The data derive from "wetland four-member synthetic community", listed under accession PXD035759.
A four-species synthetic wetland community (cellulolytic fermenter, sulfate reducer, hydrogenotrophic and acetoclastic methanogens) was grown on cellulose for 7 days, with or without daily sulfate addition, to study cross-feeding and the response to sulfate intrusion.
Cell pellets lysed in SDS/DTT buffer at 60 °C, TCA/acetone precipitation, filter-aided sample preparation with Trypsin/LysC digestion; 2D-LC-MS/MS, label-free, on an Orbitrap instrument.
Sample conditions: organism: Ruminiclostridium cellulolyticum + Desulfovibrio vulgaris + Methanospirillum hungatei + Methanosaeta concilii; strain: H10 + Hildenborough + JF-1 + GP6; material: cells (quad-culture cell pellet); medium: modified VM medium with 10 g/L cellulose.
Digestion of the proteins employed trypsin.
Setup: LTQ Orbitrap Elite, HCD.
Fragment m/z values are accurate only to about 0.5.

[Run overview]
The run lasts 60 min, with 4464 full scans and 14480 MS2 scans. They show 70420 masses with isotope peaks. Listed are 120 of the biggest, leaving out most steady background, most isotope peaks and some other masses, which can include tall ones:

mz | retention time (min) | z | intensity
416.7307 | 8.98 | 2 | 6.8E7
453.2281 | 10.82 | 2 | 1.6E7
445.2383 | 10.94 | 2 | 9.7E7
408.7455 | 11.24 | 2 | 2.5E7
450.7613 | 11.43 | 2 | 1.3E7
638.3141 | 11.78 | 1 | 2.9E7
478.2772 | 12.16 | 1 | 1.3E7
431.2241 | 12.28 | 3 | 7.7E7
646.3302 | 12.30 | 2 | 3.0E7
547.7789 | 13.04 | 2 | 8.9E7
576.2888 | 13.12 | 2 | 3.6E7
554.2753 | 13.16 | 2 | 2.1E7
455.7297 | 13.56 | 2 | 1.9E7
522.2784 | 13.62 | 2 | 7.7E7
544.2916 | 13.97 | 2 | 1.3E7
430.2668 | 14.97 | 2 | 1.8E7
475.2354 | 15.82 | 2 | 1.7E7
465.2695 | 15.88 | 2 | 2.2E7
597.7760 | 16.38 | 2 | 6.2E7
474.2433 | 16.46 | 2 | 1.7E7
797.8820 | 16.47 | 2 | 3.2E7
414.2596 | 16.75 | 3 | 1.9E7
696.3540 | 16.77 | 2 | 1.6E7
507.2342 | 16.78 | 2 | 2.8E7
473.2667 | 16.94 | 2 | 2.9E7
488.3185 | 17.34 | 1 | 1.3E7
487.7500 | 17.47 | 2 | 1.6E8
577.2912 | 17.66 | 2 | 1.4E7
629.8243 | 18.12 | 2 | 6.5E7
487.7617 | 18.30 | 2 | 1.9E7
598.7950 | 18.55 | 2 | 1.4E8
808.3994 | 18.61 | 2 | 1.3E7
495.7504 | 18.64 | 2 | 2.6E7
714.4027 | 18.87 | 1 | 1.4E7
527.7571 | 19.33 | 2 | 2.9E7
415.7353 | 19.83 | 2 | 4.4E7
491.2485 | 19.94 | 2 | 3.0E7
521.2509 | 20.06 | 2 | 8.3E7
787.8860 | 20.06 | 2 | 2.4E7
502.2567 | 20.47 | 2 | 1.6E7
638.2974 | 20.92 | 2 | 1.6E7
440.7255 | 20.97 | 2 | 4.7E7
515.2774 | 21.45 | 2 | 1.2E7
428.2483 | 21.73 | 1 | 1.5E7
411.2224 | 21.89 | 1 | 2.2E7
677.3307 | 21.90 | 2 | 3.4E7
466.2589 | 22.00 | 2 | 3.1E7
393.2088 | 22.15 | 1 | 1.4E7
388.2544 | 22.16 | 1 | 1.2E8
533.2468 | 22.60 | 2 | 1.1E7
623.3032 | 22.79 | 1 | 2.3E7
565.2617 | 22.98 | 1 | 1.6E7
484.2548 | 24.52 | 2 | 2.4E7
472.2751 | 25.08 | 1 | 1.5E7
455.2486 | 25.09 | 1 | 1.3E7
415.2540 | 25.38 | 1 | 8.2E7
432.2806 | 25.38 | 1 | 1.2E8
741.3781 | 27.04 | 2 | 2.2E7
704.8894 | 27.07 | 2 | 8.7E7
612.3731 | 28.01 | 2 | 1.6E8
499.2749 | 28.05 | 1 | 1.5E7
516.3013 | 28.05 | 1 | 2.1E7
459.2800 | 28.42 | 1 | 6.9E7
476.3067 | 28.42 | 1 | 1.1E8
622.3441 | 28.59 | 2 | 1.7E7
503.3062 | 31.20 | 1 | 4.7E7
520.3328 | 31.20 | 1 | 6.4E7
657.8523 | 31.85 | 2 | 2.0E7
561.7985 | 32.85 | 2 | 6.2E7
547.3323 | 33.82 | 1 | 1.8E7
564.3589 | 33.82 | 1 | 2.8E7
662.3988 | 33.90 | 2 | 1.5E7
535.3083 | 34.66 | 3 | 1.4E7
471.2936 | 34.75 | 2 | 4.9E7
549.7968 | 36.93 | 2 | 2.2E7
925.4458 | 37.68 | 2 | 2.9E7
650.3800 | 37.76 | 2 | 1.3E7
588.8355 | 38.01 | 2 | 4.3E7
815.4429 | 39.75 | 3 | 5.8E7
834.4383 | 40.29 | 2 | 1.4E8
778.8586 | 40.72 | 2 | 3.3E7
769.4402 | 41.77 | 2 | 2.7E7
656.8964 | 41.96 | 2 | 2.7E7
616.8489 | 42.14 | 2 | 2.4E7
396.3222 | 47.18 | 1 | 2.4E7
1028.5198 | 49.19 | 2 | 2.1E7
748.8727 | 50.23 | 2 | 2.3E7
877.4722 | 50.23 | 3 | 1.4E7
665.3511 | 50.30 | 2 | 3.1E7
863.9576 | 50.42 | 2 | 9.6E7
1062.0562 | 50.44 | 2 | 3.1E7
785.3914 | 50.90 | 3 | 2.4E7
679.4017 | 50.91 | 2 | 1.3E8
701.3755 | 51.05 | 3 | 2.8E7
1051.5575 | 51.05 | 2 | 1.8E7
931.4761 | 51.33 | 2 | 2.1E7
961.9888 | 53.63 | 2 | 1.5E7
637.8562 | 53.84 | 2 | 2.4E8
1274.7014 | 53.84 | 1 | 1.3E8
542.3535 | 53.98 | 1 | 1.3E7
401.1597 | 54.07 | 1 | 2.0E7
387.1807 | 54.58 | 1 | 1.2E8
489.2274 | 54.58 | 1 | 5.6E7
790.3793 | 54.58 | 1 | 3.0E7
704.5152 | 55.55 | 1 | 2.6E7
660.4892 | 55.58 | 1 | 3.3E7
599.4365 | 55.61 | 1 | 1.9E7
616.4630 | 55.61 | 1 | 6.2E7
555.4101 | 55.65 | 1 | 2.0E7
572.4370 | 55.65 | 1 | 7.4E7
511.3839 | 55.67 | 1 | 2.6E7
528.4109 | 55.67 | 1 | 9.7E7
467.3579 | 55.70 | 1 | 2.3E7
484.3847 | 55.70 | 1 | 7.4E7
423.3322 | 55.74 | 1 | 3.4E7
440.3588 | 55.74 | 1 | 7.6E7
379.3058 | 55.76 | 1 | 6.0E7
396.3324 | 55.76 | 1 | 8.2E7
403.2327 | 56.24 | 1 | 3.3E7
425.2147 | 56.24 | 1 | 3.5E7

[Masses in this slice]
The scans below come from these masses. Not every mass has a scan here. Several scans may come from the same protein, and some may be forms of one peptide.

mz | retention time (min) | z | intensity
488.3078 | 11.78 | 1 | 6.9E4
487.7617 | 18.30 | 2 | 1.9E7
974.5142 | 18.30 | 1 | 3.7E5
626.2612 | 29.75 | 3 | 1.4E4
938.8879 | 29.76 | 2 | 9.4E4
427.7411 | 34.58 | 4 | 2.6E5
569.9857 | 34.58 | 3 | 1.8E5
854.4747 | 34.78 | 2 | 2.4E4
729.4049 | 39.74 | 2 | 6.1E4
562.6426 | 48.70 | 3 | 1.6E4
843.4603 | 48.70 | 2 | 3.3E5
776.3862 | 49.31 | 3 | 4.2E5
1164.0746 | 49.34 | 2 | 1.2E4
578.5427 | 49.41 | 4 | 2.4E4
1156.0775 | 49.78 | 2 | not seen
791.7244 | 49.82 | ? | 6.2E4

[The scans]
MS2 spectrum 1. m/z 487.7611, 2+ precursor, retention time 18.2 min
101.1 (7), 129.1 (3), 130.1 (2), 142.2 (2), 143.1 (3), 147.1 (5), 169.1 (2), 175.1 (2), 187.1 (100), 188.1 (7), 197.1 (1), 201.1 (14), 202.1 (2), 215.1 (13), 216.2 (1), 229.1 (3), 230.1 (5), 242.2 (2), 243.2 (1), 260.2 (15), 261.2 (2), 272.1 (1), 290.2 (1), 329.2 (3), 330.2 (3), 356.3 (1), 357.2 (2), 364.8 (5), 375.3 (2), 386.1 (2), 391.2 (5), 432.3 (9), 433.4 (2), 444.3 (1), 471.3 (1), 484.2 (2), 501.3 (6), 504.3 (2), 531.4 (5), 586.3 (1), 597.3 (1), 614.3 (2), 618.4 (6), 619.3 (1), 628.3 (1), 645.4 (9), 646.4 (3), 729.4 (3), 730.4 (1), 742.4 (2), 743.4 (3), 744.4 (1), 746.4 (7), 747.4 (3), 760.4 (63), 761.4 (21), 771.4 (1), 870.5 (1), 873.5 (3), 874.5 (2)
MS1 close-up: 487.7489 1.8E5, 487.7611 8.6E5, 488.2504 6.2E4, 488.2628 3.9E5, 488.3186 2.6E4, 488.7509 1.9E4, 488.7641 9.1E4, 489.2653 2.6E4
Proposed peptide: TIDNVGDIK
Estimated confidence: 0.99
Lower-ranked matches: none
Protein: 3-isopropylmalate dehydratase large subunit (leuC, B8I4G0)
Fragment matches:
187.1,a2
760.4,y7
761.4,y7 iso1
260.2,y2
215.1,b2
432.3,y4
645.4,y6
147.1,y1
531.4,y5
743.4,y7-NH3
873.5,y8
129.1,y1-H2O
330.2,b3
646.4,y6 iso1
375.3,y3
433.4,y4 iso1
874.5,y8 iso1
744.4,y7-NH3 iso1

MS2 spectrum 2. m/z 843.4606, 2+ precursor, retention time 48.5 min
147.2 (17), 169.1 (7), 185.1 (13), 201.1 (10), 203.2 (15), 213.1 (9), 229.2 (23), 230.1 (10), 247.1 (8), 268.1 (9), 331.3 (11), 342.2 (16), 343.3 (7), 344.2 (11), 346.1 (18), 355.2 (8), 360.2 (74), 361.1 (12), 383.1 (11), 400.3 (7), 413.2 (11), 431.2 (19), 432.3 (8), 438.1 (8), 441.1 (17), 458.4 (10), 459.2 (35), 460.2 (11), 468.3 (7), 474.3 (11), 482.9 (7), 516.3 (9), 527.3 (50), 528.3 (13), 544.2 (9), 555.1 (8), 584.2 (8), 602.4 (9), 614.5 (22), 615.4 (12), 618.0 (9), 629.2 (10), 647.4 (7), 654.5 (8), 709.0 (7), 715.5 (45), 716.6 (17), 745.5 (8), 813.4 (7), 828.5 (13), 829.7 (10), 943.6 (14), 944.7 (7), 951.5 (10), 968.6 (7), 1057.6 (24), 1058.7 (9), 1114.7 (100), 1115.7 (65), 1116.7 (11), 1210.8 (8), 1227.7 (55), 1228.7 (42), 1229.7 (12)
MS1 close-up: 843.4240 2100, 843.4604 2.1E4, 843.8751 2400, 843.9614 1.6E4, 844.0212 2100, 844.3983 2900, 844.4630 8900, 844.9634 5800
Proposed peptide: LDMVLGNDITSPVAIK
Estimated confidence: 0.99
Lower-ranked matches: none
Protein: 3-isopropylmalate dehydratase large subunit (leuC, B8I4G0)
Fragment matches:
1114.7,y11
360.2,b3
1115.7,y11 iso1
1227.7,y12
527.3,y5
715.5,y7
1228.7,y12 iso1
459.2,b4
1057.6,y10
229.2,b2
614.5,y6
431.2,a4
147.2,y1
716.6,y7 iso1
342.2,b3-H2O
943.6,y9
828.5,y8
528.3,y5 iso1
615.4,y6 iso1
361.1,b3 iso1
331.3,y3
460.2,b4 iso1
201.1,a2
629.2,b6
1058.7,y10 iso1
1210.8,y12-NH3
944.7,y9 iso1

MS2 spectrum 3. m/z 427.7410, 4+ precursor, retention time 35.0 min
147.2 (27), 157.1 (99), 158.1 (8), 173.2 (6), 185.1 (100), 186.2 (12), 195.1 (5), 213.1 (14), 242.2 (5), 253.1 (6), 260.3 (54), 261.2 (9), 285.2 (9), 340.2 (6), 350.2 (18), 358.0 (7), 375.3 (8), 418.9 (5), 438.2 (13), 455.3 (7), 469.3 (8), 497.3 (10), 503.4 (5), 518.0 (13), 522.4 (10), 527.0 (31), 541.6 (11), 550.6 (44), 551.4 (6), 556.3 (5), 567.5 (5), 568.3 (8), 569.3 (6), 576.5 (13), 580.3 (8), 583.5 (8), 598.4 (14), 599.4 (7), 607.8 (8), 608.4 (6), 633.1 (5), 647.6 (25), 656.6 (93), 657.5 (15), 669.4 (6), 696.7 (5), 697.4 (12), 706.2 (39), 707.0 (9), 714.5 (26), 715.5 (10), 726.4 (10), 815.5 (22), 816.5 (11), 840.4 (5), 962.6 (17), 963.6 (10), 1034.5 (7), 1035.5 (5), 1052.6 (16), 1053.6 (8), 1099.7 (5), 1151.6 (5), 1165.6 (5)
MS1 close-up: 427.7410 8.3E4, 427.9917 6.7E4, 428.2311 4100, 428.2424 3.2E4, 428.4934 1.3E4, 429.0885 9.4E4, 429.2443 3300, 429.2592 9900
Proposed peptide: IAIVPDHFTPNKDIK
Estimated confidence: 0.99
Lower-ranked matches: none
Protein: 3-isopropylmalate dehydratase large subunit (leuC, B8I4G0)
Fragment matches:
185.1,b2
157.1,a2
656.6,y11^2
260.3,y2
550.6,y9^2
706.2,y12^2
147.2,y1
714.5,y6
647.6,y11-H2O^2
815.5,y7
962.6,y8
438.2,y11^3 or b8-H2O^2
816.5,y7 iso1
715.5,y6 iso1
963.6,y8 iso1
607.8,y10^2
375.3,y3
242.2,y2-H2O
1099.7,y9
503.4,y4

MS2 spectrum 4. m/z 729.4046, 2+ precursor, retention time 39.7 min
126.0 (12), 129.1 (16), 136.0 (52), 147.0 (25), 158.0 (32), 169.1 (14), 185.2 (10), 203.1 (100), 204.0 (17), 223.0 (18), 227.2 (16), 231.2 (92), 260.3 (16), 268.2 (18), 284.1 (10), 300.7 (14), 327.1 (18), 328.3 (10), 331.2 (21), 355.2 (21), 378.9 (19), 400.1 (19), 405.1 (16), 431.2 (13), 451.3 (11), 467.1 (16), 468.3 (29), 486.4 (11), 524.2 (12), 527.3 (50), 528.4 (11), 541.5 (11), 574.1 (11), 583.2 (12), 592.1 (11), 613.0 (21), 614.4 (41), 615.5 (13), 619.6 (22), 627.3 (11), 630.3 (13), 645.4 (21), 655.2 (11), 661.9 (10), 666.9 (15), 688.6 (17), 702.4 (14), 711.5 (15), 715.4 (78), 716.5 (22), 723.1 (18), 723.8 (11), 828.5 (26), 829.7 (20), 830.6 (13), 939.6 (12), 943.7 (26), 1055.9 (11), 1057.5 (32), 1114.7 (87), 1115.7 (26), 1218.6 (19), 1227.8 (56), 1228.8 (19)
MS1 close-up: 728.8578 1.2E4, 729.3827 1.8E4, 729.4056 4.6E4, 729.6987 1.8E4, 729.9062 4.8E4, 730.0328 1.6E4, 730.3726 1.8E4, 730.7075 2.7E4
Relative to scan 2, the neutral mass is about 228.11 Da lighter. Recurring here: that scan's y5, y6, y7, y8, y9, y10, y11 and y12. Shifted by that mass: scan 2's b4 to 231.2 (b2 here).
Proposed peptide: MVLGNDITSPVAIK
Estimated confidence: 0.99
Lower-ranked matches: none
Protein: 3-isopropylmalate dehydratase large subunit (leuC, B8I4G0)
Fragment matches:
203.1,a2
231.2,b2
1114.7,y11
715.4,y7
1227.8,y12
527.3,y5
614.4,y6
1057.5,y10
943.7,y9
1115.7,y11 iso1
828.5,y8
147.0,y1
716.5,y7 iso1
331.2,y3
1228.8,y12 iso1
129.1,y1-H2O
260.3,y2
615.5,y6 iso1
630.3,b6
528.4,y5 iso1

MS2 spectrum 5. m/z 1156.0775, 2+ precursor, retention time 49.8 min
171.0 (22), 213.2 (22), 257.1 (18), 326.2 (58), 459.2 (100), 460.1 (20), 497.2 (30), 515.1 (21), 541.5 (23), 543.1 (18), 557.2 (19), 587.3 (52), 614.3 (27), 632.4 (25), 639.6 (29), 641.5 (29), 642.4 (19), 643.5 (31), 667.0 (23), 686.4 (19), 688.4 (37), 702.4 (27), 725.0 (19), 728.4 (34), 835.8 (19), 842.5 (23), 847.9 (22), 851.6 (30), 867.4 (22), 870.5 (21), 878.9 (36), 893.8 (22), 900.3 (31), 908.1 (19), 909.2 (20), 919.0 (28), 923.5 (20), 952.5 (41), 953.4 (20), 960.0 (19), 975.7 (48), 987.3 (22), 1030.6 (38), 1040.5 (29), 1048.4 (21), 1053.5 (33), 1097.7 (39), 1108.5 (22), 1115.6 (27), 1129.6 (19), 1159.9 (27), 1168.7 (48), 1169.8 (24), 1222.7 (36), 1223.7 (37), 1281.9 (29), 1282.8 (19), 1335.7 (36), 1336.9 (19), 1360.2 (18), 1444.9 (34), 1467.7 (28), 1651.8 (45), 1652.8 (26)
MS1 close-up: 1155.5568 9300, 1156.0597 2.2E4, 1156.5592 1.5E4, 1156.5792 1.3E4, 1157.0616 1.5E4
Proposed peptide: MGHPESEVYLAGPAVAAASAVAGR
Estimated confidence: 0.90
Lower-ranked matches: none
Protein: 3-isopropylmalate dehydratase large subunit (leuC, B8I4G0)
Fragment matches:
326.2,b3
1168.7,y14
1097.7,y13
1030.6,b9
1444.9,y16
641.5,y15^2
1040.5,y12 or b22^2
1281.9,y15
614.3,y7-NH3
702.4,y8
1115.6,a10
1169.8,y14 iso1
171.0,b2-H2O
867.4,b8
1282.8,y15 iso1

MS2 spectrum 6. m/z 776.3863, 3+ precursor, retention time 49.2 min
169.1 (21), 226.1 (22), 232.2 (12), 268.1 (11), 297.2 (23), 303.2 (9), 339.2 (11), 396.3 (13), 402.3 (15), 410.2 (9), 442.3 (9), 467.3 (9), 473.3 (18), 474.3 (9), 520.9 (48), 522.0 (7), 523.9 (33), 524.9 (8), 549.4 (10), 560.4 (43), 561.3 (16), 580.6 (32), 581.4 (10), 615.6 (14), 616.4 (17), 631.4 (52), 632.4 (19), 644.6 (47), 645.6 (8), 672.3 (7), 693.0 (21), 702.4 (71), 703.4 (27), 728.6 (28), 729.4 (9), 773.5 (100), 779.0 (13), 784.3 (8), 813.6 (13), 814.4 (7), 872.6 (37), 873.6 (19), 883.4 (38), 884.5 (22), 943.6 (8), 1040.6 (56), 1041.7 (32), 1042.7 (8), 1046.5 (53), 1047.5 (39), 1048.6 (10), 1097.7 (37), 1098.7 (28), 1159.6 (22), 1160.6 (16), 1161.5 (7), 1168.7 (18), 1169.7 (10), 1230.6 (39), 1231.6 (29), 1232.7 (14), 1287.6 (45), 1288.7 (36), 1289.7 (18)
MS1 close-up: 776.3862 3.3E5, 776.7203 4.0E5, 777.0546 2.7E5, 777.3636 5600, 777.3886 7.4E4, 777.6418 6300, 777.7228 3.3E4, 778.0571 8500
Relative to scan 5, this peptide measures about 16.00 Da heavier. Shared peaks include that scan's y8, y13 and y14. Shifted by that mass: scan 5's b8 to 883.4, b9 to 1046.5.
Proposed peptide: M[+15.9949]GHPESEVYLAGPAVAAASAVAGR
Estimated confidence: 0.98
Lower-ranked matches: none
Protein: 3-isopropylmalate dehydratase large subunit (leuC, B8I4G0)
Fragment matches:
773.5,y9
702.4,y8
1040.6,y12
1046.5,b9
631.4,y7
520.9,y12^2
644.6,b12^2
1287.6,b12
560.4,y6
1047.5,b9 iso1
1230.6,b11
883.4,b8
1097.7,y13
872.6,y10
1288.7,b12 iso1
523.9,b9^2
1041.7,y12 iso1
580.6,b10^2
1231.6,b11 iso1
1098.7,y13 iso1
728.6,b14^2
703.4,y8 iso1
1159.6,b10
693.0,b13^2
873.6,y10 iso1
632.4,y7 iso1
473.3,y5
1168.7,y14
1160.6,b10 iso1
561.3,y6 iso1
402.3,y4
813.6,b16^2
232.2,y2
1169.7,y14 iso1
549.4,y13^2
303.2,y3
442.3,b8^2
943.6,y11
784.3,b7

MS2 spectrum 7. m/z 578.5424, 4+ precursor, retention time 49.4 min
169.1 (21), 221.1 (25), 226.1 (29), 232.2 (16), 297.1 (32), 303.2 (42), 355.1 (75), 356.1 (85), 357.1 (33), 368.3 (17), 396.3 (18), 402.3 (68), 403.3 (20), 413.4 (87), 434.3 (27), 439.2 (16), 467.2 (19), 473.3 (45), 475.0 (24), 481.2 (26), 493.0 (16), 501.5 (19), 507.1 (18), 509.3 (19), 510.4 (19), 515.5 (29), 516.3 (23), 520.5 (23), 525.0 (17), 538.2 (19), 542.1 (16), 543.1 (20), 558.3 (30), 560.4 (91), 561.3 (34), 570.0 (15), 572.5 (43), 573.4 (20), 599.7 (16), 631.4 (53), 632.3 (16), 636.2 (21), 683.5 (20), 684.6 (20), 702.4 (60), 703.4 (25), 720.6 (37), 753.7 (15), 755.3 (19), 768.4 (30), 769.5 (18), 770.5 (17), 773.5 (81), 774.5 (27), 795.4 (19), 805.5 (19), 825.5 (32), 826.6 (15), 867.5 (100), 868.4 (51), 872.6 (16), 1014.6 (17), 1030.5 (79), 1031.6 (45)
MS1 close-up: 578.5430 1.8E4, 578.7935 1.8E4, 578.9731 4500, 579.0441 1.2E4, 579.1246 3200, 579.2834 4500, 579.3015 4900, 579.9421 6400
The same neutral mass as scan 5, in a different charge state and at about the same time. Recurring here: scan 5's b8, b9 and y8.
Proposed peptide: MGHPESEVYLAGPAVAAASAVAGR
Estimated confidence: 0.99
Lower-ranked matches: none
Protein: 3-isopropylmalate dehydratase large subunit (leuC, B8I4G0)
Fragment matches:
867.5,b8
560.4,y6
773.5,y9
1030.5,b9
402.3,y4
702.4,y8
631.4,y7
868.4,b8 iso1
473.3,y5
1031.6,b9 iso1
572.5,b10^2
303.2,y3
720.6,b14^2
561.3,y6 iso1
768.4,b7
434.3,b8^2
774.5,y9 iso1
703.4,y8 iso1
636.2,b12^2
403.3,y4 iso1
805.5,b16^2
769.5,b7 iso1
632.3,y7 iso1
872.6,y10
232.2,y2

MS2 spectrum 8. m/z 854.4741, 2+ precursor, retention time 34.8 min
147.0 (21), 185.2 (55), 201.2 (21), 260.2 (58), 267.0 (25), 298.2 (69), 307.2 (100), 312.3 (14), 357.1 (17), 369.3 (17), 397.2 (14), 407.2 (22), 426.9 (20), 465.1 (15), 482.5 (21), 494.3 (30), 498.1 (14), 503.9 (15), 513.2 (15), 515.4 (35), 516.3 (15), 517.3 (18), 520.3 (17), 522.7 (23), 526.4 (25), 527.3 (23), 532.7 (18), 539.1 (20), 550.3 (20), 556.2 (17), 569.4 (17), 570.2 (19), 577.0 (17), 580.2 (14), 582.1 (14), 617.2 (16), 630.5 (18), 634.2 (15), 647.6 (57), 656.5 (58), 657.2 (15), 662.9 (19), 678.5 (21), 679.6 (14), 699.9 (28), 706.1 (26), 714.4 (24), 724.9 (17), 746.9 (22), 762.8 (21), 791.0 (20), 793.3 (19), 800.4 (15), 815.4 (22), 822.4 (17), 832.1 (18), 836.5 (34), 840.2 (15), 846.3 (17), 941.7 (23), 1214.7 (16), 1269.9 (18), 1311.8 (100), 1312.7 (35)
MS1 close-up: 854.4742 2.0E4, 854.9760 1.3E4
Same neutral mass as scan 3, in a different charge state and at about the same time. Recurring here: that scan's b2, y1, y2, y6, y7, y9^2, y11^2 and y12^2.
Proposed peptide: IAIVPDHFTPNKDIK
Estimated confidence: 0.99
Lower-ranked matches: none
Protein: 3-isopropylmalate dehydratase large subunit (leuC, B8I4G0)
Fragment matches:
1311.8,y11
298.2,b3
260.2,y2
656.5,y11^2
185.2,b2
1312.7,y11 iso1
494.3,b5
706.1,y12^2
714.4,y6
815.4,y7
147.0,y1
550.3,y9^2
369.3,a4
1214.7,y10
617.2,y5
397.2,b4

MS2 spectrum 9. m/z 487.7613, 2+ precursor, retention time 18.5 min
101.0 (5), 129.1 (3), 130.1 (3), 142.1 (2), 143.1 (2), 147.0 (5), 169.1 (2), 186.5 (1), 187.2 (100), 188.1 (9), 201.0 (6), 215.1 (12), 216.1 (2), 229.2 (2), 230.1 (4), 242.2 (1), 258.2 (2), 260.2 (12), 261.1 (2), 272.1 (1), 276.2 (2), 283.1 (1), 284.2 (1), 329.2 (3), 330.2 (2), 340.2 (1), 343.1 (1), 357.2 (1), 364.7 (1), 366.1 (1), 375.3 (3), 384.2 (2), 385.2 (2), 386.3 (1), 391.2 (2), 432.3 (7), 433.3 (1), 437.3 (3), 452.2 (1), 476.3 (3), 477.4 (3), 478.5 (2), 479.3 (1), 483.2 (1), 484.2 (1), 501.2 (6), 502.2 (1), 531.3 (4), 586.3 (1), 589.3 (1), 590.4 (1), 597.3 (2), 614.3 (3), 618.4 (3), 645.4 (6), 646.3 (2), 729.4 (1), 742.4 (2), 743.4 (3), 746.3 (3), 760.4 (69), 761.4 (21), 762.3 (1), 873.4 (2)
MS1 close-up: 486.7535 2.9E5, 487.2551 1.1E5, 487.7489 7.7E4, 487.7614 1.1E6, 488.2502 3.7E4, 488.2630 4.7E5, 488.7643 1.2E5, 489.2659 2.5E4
The same precursor as scan 1 and at about the same time. The peaks in common include that scan's b2, y1, y2, y3, y4, y5, y6 and y7.
Proposed peptide: TIDNVGDIK
Estimated confidence: 0.99
Lower-ranked matches: none
Protein: 3-isopropylmalate dehydratase large subunit (leuC, B8I4G0)
Fragment matches:
187.2,a2
760.4,y7
761.4,y7 iso1
260.2,y2
215.1,b2
432.3,y4
645.4,y6
147.0,y1
531.3,y5
743.4,y7-NH3
129.1,y1-H2O
375.3,y3
437.3,y8^2
742.4,y7-H2O
646.3,y6 iso1
433.3,y4 iso1

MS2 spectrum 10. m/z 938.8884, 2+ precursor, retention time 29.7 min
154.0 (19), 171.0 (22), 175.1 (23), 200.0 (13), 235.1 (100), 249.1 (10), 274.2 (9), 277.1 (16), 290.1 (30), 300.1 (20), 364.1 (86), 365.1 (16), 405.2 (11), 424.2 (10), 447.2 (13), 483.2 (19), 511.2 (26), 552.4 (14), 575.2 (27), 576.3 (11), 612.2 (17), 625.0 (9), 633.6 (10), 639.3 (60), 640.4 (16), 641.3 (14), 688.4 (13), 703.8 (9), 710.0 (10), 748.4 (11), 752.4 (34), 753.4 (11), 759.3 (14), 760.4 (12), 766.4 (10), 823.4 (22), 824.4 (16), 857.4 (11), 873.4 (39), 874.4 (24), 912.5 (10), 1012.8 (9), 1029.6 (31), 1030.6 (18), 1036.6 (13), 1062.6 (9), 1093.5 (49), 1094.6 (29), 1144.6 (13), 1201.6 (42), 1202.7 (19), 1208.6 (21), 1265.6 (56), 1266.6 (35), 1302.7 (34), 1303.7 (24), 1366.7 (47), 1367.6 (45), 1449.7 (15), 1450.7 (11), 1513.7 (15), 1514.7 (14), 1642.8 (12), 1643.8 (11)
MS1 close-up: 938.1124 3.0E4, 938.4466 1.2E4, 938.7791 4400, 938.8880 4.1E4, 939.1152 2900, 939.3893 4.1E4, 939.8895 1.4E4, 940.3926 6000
Proposed peptide: SM[+15.9949]EFTGDGVNALSM[+15.9949]DDR
Estimated confidence: 0.99
Lower-ranked matches: none
Protein: 3-isopropylmalate dehydratase large subunit (leuC, B8I4G0)
Fragment matches:
235.1,b2
364.1,b3
639.3,y5
1265.6,y12
1093.5,y10
1366.7,y13
1367.6,y13 iso1
1266.6,y12 iso1
752.4,y6
290.1,y2
1094.6,y10 iso1
511.2,b4
175.1,y1
823.4,y7
1208.6,y11
483.2,a4
612.2,b5
640.4,y5 iso1
365.1,b3 iso1
1513.7,y14
552.4,y4
1514.7,y14 iso1
1036.6,y9
1642.8,y15
405.2,y3
748.4,y14-H2O^2
753.4,y6 iso1
1643.8,y15 iso1
766.4,b7-H2O

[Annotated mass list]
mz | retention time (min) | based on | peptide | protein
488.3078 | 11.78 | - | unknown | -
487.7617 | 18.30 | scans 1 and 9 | TIDNVGDIK | leuC
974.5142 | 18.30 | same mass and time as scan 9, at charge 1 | TIDNVGDIK | leuC
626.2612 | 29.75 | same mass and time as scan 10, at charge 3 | SM[+15.9949]EFTGDGVNALSM[+15.9949]DDR | leuC
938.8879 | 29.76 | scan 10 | SM[+15.9949]EFTGDGVNALSM[+15.9949]DDR | leuC
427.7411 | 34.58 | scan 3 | IAIVPDHFTPNKDIK | leuC
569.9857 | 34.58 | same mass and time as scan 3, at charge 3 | IAIVPDHFTPNKDIK | leuC
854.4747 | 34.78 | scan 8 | IAIVPDHFTPNKDIK | leuC
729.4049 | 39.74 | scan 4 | MVLGNDITSPVAIK | leuC
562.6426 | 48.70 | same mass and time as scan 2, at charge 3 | LDMVLGNDITSPVAIK | leuC
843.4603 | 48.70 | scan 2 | LDMVLGNDITSPVAIK | leuC
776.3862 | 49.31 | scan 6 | M[+15.9949]GHPESEVYLAGPAVAAASAVAGR | leuC
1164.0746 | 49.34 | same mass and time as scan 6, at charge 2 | M[+15.9949]GHPESEVYLAGPAVAAASAVAGR | leuC
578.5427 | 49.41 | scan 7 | MGHPESEVYLAGPAVAAASAVAGR | leuC
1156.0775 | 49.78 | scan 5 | MGHPESEVYLAGPAVAAASAVAGR | leuC
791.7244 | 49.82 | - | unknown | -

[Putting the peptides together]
- Scans 1, 2, 3, 4, 5, 6, 7, 8, 9 and 10: 6 peptides of 3-isopropylmalate dehydratase large subunit (leuC, B8I4G0). These scans cover residues 29-44, 60-74, 195-211, 283-291 and 389-412 of its 419 residues.